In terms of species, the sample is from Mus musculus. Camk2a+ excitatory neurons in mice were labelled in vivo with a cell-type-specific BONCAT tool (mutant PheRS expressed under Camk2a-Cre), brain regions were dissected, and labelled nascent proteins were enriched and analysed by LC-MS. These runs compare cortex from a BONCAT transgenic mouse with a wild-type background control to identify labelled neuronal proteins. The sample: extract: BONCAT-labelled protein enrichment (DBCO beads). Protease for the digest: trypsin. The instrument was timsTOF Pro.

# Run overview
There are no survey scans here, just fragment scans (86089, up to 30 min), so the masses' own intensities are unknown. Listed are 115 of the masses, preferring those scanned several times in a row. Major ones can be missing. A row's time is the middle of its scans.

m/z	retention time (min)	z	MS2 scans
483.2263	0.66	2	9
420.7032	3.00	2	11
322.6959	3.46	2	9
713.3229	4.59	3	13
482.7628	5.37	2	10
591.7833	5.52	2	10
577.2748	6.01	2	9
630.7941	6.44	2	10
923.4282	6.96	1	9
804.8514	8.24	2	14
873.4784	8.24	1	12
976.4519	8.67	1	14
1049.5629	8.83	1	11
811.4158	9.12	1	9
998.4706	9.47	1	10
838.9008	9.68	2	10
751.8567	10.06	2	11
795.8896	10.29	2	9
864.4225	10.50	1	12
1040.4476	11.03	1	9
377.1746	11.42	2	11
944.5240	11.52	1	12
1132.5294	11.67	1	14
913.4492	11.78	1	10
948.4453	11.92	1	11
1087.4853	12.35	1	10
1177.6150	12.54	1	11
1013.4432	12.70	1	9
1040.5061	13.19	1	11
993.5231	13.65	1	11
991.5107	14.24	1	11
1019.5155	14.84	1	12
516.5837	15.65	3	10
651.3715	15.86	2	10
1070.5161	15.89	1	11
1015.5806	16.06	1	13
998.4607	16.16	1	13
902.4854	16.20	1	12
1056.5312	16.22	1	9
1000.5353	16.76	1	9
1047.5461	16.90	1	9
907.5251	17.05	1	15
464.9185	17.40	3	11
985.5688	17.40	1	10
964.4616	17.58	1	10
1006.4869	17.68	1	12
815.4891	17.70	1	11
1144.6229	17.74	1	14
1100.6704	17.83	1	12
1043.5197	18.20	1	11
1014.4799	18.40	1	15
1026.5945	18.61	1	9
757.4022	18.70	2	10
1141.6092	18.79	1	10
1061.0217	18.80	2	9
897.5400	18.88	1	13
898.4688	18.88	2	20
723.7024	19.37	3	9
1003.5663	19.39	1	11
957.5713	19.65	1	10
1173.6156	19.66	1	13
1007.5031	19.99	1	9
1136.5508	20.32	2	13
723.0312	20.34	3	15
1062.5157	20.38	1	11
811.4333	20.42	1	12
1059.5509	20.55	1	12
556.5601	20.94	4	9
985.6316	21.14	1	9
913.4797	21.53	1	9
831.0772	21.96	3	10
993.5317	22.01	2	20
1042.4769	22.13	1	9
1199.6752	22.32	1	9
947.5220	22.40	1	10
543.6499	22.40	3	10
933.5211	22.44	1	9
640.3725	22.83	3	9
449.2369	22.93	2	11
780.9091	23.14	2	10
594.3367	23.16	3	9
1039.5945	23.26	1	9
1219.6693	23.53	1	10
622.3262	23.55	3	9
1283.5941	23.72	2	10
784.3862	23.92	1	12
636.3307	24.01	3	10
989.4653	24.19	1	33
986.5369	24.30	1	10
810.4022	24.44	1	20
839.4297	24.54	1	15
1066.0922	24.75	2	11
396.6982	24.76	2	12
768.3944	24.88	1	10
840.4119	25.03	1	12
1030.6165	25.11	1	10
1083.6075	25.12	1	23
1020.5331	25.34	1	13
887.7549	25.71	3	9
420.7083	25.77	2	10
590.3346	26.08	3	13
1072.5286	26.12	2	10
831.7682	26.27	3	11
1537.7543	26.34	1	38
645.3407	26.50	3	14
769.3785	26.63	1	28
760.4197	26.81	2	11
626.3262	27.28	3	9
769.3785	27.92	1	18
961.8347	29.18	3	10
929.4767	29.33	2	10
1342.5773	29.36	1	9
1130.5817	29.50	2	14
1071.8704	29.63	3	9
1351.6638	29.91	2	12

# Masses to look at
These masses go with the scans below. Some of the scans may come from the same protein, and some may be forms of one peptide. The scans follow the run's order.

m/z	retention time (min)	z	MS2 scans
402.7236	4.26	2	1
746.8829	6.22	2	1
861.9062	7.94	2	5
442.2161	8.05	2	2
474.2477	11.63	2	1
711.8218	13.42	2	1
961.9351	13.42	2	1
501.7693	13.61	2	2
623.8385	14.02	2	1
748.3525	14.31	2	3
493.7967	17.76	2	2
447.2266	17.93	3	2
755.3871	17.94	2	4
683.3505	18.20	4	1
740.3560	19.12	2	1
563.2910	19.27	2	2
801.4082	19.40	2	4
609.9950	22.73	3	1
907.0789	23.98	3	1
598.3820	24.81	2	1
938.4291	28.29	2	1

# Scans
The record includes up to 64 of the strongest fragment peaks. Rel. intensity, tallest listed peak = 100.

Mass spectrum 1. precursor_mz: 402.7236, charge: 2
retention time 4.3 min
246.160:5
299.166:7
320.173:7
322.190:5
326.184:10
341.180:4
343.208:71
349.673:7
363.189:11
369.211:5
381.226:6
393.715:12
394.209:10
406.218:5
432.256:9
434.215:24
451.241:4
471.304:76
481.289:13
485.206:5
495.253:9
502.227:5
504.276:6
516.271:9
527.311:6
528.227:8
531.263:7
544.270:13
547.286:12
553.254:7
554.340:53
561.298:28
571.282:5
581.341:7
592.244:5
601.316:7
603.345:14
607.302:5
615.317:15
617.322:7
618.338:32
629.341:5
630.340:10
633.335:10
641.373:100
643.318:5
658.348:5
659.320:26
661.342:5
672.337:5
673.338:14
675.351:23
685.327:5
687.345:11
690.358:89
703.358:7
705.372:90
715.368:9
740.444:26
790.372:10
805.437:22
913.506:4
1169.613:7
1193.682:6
Sequence: VSM[Oxidation]KPAR (0.99)
Interpreted peaks: y6-CH4SO = 641.373; y6 = 705.372; y4 = 471.304; y3 = 343.208; y5-CH4SO = 554.340; y5 = 618.338; p-H2O++ = 393.715; p-NH3++ = 394.209; b6 = 630.340; y3-NH3 = 326.184; y5-NH3 = 601.316; y2 = 246.160

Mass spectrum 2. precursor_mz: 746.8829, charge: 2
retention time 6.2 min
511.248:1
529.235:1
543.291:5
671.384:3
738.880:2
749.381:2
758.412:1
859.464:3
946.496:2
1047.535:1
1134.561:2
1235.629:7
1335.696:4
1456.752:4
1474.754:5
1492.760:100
Sequence: ASVTSTSTSKPSSPR (0.99)
Interpreted peaks: p = 1492.760; y12 = 1235.629; y5 = 543.291; y6 = 671.384; y8 = 859.464; b12 = 1134.561; y9 = 946.496; y7 = 758.412; b11 = 1047.535

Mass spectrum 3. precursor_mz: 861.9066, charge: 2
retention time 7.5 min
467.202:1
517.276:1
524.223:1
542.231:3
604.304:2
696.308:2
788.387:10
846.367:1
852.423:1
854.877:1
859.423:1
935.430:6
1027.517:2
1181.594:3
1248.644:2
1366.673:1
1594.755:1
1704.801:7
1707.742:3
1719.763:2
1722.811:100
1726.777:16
Sequence: AGGGGGAGGPGPAAPSSPSSAR (0.90)
Interpreted peaks: p = 1722.811; y8 = 788.387; b14 = 935.430; y13 = 1181.594; b9 = 542.231; y11 = 1027.517; b11 = 696.308; y6 = 604.304; b9-H2O = 524.223; y20 = 1594.755; y5 = 517.276; b8-H2O = 467.202; y9 = 859.423; y16 = 1366.673

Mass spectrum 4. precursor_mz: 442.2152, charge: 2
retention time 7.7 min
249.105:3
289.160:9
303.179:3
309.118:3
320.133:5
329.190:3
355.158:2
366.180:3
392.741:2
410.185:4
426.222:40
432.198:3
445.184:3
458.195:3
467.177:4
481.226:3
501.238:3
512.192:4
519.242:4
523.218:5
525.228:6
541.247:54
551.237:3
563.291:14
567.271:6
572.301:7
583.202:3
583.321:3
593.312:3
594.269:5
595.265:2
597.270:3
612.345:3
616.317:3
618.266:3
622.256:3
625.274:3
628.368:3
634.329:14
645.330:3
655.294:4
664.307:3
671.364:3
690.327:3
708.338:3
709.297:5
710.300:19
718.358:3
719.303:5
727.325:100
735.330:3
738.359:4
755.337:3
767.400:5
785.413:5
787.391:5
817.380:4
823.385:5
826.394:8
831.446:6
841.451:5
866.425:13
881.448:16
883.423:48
Sequence: GVWDHGGR (0.99)
Interpreted peaks: y6 = 727.325; y5 = 541.247; y4 = 426.222; y6-NH3 = 710.300; y3 = 289.160; y7 = 826.394; b7 = 709.297; b4 = 458.195; b7++ = 355.158; b5 = 595.265

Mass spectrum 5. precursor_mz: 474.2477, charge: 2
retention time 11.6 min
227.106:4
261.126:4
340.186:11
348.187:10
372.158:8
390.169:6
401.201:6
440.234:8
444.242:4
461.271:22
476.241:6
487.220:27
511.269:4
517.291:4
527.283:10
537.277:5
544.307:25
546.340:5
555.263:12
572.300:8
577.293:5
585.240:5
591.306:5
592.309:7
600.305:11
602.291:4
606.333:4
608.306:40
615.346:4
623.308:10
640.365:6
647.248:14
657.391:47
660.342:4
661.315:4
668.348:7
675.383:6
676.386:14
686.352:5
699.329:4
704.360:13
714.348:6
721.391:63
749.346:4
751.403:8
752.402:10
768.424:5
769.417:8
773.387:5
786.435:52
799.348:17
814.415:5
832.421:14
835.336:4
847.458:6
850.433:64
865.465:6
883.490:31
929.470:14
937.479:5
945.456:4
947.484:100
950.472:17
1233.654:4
Sequence: PEIM[Oxidation]LNSK (0.99)
Interpreted peaks: p = 947.484; y7 = 850.433; y6 = 721.391; y7-CH4SO = 786.435; y6-CH4SO = 657.391; y5 = 608.306; b4 = 487.220; y5-CH4SO = 544.307; y4 = 461.271; y7-H2O = 832.421; y6-NH3 = 704.360; b5 = 600.305; b3 = 340.186; y3 = 348.187; EIM[Oxidation]-H2O internal = 372.158; b6 = 714.348; EIM[Oxidation] internal = 390.169; a6 = 686.352; y4-NH3 = 444.242

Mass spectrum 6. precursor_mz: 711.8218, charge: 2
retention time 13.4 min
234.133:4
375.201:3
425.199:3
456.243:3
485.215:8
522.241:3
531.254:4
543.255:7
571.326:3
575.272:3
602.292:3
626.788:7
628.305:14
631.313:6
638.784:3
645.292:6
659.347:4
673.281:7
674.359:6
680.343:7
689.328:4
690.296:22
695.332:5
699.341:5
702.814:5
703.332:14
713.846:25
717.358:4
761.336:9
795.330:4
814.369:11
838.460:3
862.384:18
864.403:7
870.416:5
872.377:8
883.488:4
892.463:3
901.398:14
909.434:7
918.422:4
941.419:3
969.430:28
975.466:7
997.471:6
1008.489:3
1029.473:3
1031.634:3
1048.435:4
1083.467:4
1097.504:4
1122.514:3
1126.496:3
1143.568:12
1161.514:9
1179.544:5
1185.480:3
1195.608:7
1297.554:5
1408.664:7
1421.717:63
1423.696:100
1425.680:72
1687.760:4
Sequence: FNLM[Oxidation]SDAPGDSPR (0.90)
Interpreted peaks: y6 = 628.305; y9 = 901.398; y8 = 814.369; y11 = 1161.514; p-H2O++ = 702.814; y7 = 699.341; y10 = 1048.435; y5 = 531.254; b7 = 795.330; b3 = 375.201; b4 = 522.241

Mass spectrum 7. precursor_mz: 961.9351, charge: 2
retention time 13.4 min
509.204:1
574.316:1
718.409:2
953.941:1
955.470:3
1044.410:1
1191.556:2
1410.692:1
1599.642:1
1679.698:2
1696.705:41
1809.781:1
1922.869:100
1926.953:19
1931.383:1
Sequence: LLPSYSAFSHSSHDSC[Carbamidomethyl]K (0.90)
Interpreted peaks: p = 1922.869; y15 = 1696.705; y15-NH3 = 1679.698; y9 = 1044.410; y14 = 1599.642; b5 = 574.316; y4 = 509.204; y16 = 1809.781

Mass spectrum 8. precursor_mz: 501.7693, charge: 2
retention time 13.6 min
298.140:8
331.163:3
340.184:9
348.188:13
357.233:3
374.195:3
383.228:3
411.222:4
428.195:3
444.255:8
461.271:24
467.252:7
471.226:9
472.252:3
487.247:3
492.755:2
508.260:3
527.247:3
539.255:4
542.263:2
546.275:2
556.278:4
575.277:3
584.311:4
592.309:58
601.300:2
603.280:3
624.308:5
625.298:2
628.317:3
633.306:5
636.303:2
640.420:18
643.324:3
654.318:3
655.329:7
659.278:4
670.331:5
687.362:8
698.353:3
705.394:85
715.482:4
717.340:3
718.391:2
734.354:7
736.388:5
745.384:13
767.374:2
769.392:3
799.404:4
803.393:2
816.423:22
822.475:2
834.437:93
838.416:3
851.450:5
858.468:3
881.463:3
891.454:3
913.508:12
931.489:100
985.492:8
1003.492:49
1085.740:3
Against scan 5, this peptide measures about 55.04 Da heavier. Recurring here: that scan's y3 and y4. Moved by the same mass: that scan's b4 to 542.263 (b5 here), b6 to 769.392 (b7 here).
Sequence: APEIMLNSK (0.99)
Interpreted peaks: y8 = 931.489; y7 = 834.437; y6 = 705.394; y5 = 592.309; y4 = 461.271; y7-H2O = 816.423; y3 = 348.188; PEIM internal = 471.226; PEI internal = 340.184; b3 = 298.140; PEIML internal = 584.311; b4 = 411.222; a4 = 383.228; b8-H2O = 838.416; b7 = 769.392; PEIMLN internal = 698.353; y3-NH3 = 331.163; b5 = 542.263

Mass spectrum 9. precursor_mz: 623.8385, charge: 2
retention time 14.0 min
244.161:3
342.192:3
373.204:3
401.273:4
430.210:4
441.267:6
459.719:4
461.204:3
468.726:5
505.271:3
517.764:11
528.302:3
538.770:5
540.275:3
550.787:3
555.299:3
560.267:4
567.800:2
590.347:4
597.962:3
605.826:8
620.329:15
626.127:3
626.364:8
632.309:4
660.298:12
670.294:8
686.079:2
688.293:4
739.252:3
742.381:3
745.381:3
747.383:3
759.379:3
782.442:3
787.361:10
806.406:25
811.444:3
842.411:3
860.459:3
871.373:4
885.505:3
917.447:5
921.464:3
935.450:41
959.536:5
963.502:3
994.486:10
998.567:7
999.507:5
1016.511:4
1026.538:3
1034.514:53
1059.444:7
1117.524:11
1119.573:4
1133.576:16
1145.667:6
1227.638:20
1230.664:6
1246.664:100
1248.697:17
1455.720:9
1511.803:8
Sequence: LVVEWDKETK (0.99)
Interpreted peaks: p = 1246.664; y8 = 1034.514; y7 = 935.450; y6 = 806.406; y9 = 1133.576; y5 = 620.329; y8++ = 517.764; b4 = 441.267; b8 = 999.507; y7-H2O = 917.447; WDK internal = 430.210; y7-NH3++ = 459.719; y8-H2O = 1016.511; b9++ = 550.787; b6 = 742.381

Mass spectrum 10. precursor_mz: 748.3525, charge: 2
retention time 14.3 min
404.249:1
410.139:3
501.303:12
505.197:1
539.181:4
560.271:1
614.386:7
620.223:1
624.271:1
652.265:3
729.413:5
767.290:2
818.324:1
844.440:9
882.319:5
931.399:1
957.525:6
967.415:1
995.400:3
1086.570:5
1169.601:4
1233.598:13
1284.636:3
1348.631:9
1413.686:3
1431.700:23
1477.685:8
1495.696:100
Sequence: FDM[Oxidation]ELDDLPKEK (0.99)
Interpreted peaks: p = 1495.696; y10 = 1233.598; y4 = 501.303; y7 = 844.440; y11 = 1348.631; y5 = 614.386; y8 = 957.525; y6 = 729.413; y9 = 1086.570; b7 = 882.319; b4 = 539.181; y10-CH4SO = 1169.601; b5 = 652.265; b3 = 410.139; b8 = 995.400; y11-CH4SO = 1284.636; b6 = 767.290; a5 = 624.271; b8-CH4SO = 931.399; b7-CH4SO = 818.324; DM[Oxidation]EL internal = 505.197; y3 = 404.249

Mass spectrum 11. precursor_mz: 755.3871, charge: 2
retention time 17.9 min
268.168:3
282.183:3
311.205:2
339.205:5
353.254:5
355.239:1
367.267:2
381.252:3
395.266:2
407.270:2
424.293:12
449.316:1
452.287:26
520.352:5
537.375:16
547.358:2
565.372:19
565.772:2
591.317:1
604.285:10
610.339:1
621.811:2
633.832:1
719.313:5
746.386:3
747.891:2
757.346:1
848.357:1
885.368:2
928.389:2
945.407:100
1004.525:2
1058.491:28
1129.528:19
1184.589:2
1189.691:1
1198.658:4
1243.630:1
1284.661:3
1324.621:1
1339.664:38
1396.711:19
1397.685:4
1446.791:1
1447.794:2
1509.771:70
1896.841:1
Sequence: LGPLALPEDHYER (0.99)
Interpreted peaks: y7 = 945.407; p = 1509.771; y11 = 1339.664; y8 = 1058.491; b5 = 452.287; b6 = 565.372; y9 = 1129.528; a6 = 537.375; a5 = 424.293; y4 = 604.285; GPLA internal = 339.205; a4 = 353.254; y5 = 719.313; p-H2O++ = 746.386; PLA internal = 282.183; b4 = 381.252; b3 = 268.168; y7-NH3 = 928.389; PLAL internal = 395.266; b6-H2O = 547.358; y10++ = 621.811; y6 = 848.357

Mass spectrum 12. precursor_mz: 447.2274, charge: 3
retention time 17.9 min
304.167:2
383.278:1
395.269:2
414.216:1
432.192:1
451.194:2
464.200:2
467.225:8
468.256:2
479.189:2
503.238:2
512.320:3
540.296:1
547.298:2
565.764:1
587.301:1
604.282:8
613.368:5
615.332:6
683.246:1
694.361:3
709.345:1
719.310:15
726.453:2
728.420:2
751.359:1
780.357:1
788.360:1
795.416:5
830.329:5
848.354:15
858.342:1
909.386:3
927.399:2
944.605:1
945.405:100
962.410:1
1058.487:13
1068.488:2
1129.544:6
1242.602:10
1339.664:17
Relative to scan 11, the neutral mass is about 170.10 Da lighter. Shared peaks include scan 11's y4, y5, y6, y7, y8 and y9. Moved by the same mass: scan 11's b6 to 395.269 (b4 here).
Sequence: PLALPEDHYER (0.99)
Interpreted peaks: y7 = 945.405; p = 1339.664; y5 = 719.310; y6 = 848.354; y8 = 1058.487; y10 = 1242.602; y4 = 604.282; y3 = 467.225; y9 = 1129.544; y6-H2O = 830.329; y7-H2O = 927.399; b4 = 395.269; y2 = 304.167; PEDH internal = 479.189; y7-H2O++ = 464.200

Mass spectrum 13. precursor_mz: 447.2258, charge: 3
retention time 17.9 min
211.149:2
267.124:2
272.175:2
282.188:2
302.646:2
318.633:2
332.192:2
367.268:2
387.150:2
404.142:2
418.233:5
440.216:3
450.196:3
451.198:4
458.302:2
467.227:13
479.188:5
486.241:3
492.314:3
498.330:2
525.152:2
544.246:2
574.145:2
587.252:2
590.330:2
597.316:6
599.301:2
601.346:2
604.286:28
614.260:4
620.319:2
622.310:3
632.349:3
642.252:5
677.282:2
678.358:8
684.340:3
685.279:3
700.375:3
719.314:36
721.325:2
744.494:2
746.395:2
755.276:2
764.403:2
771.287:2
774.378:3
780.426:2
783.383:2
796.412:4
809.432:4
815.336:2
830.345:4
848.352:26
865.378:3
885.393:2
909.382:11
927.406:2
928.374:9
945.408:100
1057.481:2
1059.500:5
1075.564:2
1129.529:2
Same precursor as scan 12 and at about the same time. Shared peaks include that scan's y3, y4, y5, y6, y7 and y9.
Sequence: PLALPEDHYER (0.99)
Interpreted peaks: y7 = 945.408; y5 = 719.314; y4 = 604.286; y6 = 848.352; y3 = 467.227; y7-NH3 = 928.374; PEDHY internal = 642.252; PEDH internal = 479.188; y6-H2O = 830.345; b5 = 492.314; y3-NH3 = 450.196; y4++ = 302.646; y7-H2O = 927.406; y4-NH3 = 587.252; y9 = 1129.529

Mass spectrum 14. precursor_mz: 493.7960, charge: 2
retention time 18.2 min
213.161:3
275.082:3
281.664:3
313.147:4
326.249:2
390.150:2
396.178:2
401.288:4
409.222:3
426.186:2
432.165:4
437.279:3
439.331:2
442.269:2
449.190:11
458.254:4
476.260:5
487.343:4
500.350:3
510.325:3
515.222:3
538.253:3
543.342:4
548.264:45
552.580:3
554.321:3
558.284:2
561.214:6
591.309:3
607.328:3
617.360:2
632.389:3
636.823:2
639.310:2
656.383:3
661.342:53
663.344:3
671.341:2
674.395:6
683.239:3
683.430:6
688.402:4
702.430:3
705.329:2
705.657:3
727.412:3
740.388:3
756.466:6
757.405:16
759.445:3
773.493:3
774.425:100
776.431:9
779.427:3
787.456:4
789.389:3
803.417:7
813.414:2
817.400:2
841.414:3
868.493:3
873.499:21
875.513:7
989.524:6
Sequence: IVLLVC[Carbamidomethyl]NR (0.99)
Interpreted peaks: y6 = 774.425; y5 = 661.342; y4 = 548.264; y7 = 873.499; y6-NH3 = 757.405; y3 = 449.190; y3-NH3 = 432.165; b2 = 213.161; C[Carbamidomethyl]N internal = 275.082; b4 = 439.331; b3 = 326.249

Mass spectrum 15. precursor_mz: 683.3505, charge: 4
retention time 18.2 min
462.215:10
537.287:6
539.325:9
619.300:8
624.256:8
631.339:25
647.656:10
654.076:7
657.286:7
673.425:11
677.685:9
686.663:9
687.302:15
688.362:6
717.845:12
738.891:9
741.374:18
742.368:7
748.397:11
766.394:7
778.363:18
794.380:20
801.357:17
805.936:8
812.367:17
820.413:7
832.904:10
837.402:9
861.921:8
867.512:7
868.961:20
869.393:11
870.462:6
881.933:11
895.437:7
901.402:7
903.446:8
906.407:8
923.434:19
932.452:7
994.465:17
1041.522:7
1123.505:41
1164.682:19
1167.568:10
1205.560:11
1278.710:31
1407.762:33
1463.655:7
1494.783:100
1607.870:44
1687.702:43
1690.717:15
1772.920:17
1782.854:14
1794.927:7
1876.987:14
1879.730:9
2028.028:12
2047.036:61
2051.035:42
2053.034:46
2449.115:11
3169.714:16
Sequence: FERPTYEAELSENSPIGHSVIQVK (0.90)
Interpreted peaks: y14 = 1494.783; y15 = 1607.870; b9 = 1123.505; y13 = 1407.762; y12 = 1278.710; y12-NH3++ = 631.339; b6 = 794.380; y16++ = 868.961; y11 = 1164.682; b7 = 923.434; b8 = 994.465; y6 = 673.425; b7++ = 462.215; y14-H2O++ = 738.891; y10++ = 539.325; b18+++ = 686.663; b7-NH3 = 906.407; a7 = 895.437; y8 = 867.512; b16++ = 932.452; a6 = 766.394; y19-H2O++ = 1041.522

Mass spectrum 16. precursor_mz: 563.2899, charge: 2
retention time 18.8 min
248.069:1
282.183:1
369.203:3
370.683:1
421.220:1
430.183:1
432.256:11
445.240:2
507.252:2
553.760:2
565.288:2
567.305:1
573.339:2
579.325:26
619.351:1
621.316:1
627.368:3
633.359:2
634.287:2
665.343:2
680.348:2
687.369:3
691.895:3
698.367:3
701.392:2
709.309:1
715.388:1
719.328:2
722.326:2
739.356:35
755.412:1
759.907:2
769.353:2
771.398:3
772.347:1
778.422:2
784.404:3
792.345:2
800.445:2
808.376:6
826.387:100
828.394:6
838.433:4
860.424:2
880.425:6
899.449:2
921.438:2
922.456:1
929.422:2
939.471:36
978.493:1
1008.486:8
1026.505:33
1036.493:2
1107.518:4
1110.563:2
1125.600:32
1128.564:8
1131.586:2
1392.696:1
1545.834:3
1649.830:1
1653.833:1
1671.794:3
Sequence: VSISC[Carbamidomethyl]FGSLR (0.99)
Interpreted peaks: y7 = 826.387; y8 = 939.471; y6 = 739.356; y9 = 1026.505; y5 = 579.325; y4 = 432.256; y9-H2O = 1008.486; y7-H2O = 808.376; y6-NH3 = 722.326; SC[Carbamidomethyl] internal = 248.069; b3-H2O = 282.183

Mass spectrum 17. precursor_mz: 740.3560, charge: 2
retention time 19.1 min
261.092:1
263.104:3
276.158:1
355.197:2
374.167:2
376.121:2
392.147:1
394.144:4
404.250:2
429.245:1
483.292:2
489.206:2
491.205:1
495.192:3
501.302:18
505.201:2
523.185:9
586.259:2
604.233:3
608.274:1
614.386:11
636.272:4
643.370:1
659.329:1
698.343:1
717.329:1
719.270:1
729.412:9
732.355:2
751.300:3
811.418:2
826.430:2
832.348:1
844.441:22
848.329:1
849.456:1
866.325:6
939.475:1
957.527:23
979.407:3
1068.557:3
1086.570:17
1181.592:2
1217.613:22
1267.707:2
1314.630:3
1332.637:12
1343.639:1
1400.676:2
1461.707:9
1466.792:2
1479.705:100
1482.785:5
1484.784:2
Compared with scan 10, this peptide measures about 15.99 Da lighter. Recurring here: scan 10's y3, y4, y5, y6, y7, y8 and y9. Moved by the same mass: that scan's b3 to 394.144, b4 to 523.185, b5 to 636.272, b6 to 751.300, b7 to 866.325.
Sequence: FDMELDDLPKEK (0.99)
Interpreted peaks: p = 1479.705; y8 = 957.527; y7 = 844.441; y10 = 1217.613; y4 = 501.302; y9 = 1086.570; y11 = 1332.637; y5 = 614.386; b4 = 523.185; y6 = 729.412; b7 = 866.325; b5 = 636.272; b3 = 394.144; y9-H2O = 1068.557; b2 = 263.104; y11-H2O = 1314.630; b8 = 979.407; a4 = 495.192; b6 = 751.300; DME internal = 376.121; y3 = 404.250; PKE internal = 355.197; y4-H2O = 483.292; y7-H2O = 826.430; DMEL internal = 489.206; ME internal = 261.092; a5 = 608.274; y2 = 276.158

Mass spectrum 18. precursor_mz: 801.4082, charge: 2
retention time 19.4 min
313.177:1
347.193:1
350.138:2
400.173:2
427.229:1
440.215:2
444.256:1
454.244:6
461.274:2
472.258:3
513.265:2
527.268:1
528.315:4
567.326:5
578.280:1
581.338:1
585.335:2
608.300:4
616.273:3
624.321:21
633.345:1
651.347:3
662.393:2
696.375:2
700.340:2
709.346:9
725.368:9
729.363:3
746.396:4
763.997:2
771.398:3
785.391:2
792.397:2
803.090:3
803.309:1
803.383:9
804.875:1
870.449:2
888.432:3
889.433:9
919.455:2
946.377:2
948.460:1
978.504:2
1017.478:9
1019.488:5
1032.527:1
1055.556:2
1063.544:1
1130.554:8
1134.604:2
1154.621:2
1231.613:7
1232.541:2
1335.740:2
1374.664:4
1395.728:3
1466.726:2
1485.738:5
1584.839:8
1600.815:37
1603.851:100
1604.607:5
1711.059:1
Sequence: ALWTLEYTPQHSR (0.99)
Interpreted peaks: y5 = 624.321; y11++ = 709.346; y6 = 725.368; y8 = 1017.478; y9 = 1130.554; y10 = 1231.613; b4-H2O = 454.244; b5-H2O = 567.326; b4 = 472.258; y7 = 888.432; y11-H2O++ = 700.340; p-H2O++ = 792.397; b6-H2O = 696.375; b8 = 978.504; b5 = 585.335; y4 = 527.268

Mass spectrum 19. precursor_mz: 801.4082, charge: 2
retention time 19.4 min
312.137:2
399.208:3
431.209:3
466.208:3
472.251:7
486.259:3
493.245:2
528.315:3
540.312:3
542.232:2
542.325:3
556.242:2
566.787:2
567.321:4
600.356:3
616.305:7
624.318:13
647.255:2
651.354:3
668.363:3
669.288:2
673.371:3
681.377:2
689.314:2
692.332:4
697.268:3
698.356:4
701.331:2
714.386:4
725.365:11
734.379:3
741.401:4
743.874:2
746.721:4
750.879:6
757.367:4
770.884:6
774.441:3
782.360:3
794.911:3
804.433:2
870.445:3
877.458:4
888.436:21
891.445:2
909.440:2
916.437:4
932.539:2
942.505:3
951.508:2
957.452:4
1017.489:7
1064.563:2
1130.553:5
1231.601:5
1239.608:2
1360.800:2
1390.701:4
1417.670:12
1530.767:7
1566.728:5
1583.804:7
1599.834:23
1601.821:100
Same precursor as scan 18 and at about the same time. Recurring here: that scan's b4, y5, y6, y7, y9 and y10.
Sequence: ALWTLEYTPQHSR (0.99)
Interpreted peaks: y7 = 888.436; y5 = 624.318; y11 = 1417.670; y6 = 725.365; y10++ = 616.305; b4 = 472.251; y12 = 1530.767; y9 = 1130.553; y10 = 1231.601; b5-H2O = 567.321; y12-NH3++ = 757.367; b6 = 714.386; y3 = 399.208

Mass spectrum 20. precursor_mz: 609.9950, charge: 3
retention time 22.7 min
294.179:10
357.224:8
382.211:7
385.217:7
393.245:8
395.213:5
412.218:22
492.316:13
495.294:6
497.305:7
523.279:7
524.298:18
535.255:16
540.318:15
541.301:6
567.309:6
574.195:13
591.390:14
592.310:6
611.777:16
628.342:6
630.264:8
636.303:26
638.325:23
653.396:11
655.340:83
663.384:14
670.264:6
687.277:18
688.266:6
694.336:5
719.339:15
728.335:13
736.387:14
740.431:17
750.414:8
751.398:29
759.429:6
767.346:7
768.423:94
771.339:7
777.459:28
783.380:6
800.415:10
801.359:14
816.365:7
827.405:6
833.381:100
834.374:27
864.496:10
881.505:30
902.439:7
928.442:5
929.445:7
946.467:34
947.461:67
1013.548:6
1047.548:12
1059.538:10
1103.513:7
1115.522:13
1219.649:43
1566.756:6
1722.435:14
Sequence: DLKPSNLLLN[Ammonia-loss]TTC[Carbamidomethyl]DLK (0.20); or DLKPSNLLIN[Ammonia-loss]TTC[Carbamidomethyl]DLK (0.20)
The I/L forms fit the peaks equally well.
Interpreted peaks (top candidate): b7 = 768.423; b6 = 655.340; y8 = 947.461; b8 = 881.505; b7-NH3 = 751.398; y7 = 834.374; y5 = 636.303; b6-NH3 = 638.325; PSNL internal = 412.218; a7 = 740.431; y4 = 535.255; y6-H2O = 719.339; y13++ = 736.387; b8-NH3 = 864.496; y14++ = 800.415; b7-H2O = 750.414; b5-H2O = 523.279; y7-H2O = 816.365; y8-H2O = 929.445; b5 = 541.301

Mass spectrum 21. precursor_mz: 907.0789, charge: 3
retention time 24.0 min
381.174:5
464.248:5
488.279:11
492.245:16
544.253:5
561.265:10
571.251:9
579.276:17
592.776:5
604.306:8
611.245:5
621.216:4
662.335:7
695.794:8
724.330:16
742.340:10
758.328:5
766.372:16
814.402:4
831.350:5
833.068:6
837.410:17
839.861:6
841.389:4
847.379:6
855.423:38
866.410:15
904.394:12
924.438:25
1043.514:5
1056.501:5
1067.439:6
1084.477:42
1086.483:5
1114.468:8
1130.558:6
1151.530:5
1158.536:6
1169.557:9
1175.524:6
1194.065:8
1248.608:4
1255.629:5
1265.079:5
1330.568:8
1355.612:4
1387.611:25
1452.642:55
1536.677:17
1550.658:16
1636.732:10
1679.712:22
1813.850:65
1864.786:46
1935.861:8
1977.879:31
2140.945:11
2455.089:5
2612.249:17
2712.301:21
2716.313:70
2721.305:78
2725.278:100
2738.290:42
Sequence: YTNLSYIGEGAYGM[Oxidation]VC[Carbamidomethyl]SAYDNLNK (0.99)
Interpreted peaks: y17 = 1864.786; y9 = 1084.477; b7 = 855.423; y18 = 1977.879; y8 = 924.438; y12 = 1387.611; y7 = 837.410; b14 = 1536.677; b5 = 579.276; y6 = 766.372; b6-H2O = 724.330; y13 = 1550.658; b4 = 492.245; y16++ = 904.394; y19 = 2140.945; y4 = 488.279; b6 = 742.340; b5-H2O = 561.265; b11 = 1169.557; b18-H2O = 1935.861; y11 = 1330.568; y20++ = 1114.468; y9-NH3 = 1067.439; y15++ = 839.861; y22 = 2455.089; y15-NH3++ = 831.350; b11-H2O = 1151.530; a4 = 464.248

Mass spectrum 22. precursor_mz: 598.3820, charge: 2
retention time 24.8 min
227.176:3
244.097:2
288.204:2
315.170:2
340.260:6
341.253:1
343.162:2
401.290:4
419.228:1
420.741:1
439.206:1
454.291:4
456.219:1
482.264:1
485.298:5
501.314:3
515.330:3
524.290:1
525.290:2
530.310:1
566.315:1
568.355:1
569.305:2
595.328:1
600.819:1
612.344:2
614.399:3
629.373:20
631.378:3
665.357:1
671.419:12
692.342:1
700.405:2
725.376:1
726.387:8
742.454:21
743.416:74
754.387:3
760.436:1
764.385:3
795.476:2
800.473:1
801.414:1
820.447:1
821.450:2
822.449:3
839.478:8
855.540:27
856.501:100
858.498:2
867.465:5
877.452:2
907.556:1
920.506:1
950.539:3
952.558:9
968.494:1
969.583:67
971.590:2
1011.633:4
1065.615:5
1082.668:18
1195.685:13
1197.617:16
Sequence: ILILNNNLLR (0.99)
Interpreted peaks: y7 = 856.501; y6 = 743.416; y8 = 969.583; y5 = 629.373; y9 = 1082.668; y8-NH3 = 952.558; y6-NH3 = 726.387; y7-NH3 = 839.478; b3 = 340.260; y8++ = 485.298; y3 = 401.290; b2 = 227.176; y4 = 515.330; y5-NH3 = 612.344; y2 = 288.204; b7 = 795.476; LNNN internal = 456.219
Looks chimeric with: DAGVIAGLNVLR/2 at m/z 599.35, with b4 = 343.162; y4 = 501.314; y5 = 614.399; y6 = 671.419; y7 = 742.454; y8 = 855.540; y10 = 1011.633

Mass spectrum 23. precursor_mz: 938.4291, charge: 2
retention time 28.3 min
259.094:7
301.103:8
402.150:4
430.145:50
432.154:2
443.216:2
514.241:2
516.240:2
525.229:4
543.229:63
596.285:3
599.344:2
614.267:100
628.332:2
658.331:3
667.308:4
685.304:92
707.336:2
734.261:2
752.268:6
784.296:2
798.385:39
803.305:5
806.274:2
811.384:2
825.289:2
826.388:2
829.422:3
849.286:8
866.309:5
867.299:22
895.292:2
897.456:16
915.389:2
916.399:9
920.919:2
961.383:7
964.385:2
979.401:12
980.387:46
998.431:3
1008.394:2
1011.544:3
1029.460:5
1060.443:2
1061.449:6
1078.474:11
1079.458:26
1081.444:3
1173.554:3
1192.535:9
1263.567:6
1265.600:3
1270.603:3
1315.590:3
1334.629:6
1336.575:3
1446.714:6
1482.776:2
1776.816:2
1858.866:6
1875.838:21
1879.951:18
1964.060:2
Sequence: not identified

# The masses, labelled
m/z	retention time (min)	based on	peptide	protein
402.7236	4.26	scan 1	VSM[Oxidation]KPAR	Usp31
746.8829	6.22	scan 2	ASVTSTSTSKPSSPR	Usp31
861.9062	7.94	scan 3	AGGGGGAGGPGPAAPSSPSSAR	Usp31
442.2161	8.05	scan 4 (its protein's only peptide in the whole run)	GVWDHGGR	Znf330 (rests on one peptide)
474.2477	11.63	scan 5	PEIM[Oxidation]LNSK	Mapk1 (or a close relative)
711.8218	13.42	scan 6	FNLM[Oxidation]SDAPGDSPR	Pcdh1
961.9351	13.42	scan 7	LLPSYSAFSHSSHDSC[Carbamidomethyl]K	Pcdh1
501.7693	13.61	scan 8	APEIMLNSK	Mapk1 (or a close relative)
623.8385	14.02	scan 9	LVVEWDKETK	Usp31
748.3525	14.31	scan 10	FDM[Oxidation]ELDDLPKEK	Mapk1
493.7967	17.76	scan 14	IVLLVC[Carbamidomethyl]NR	Usp31
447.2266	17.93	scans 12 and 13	PLALPEDHYER	Pcdh1
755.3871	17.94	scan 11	LGPLALPEDHYER	Pcdh1
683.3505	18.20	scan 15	FERPTYEAELSENSPIGHSVIQVK	Pcdh1
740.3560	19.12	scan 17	FDMELDDLPKEK	Mapk1
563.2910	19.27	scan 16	VSISC[Carbamidomethyl]FGSLR	Usp31
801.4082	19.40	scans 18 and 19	ALWTLEYTPQHSR	Usp31
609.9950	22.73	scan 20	DLKPSNLLLN[Ammonia-loss]TTC[Carbamidomethyl]DLK (only a guess)	Mapk1 (or a close relative), if the peptide is right
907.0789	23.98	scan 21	YTNLSYIGEGAYGM[Oxidation]VC[Carbamidomethyl]SAYDNLNK	Mapk1
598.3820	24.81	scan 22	ILILNNNLLR	Slitrk1
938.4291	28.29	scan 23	not assigned	-

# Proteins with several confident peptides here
- Scans 1, 2, 3, 9, 14, 16, 18 and 19: 7 peptides of ubiquitinyl hydrolase 1 (Usp31, E9Q6Y8). These scans cover residues 33-54, 191-203, 449-456, 549-558, 900-909, 1059-1065 and 1160-1174 of its 1344 residues.
- Scans 5, 8, 10, 17 and 21: 4 peptides of Mitogen-activated protein kinase 1 (Mapk1, P63085). These scans cover residues 23-46, 193-201 and 329-340 of its 358 residues. 2 of the peptides could also come from a close relative. Scan 20 may belong here too.
- Scans 6, 7, 11, 12, 13 and 15: 5 peptides of Protocadherin 1 (Pcdh1, F7BJK1). These scans cover residues 119-142, 778-790, 918-930 and 1026-1042 of its 1077 residues.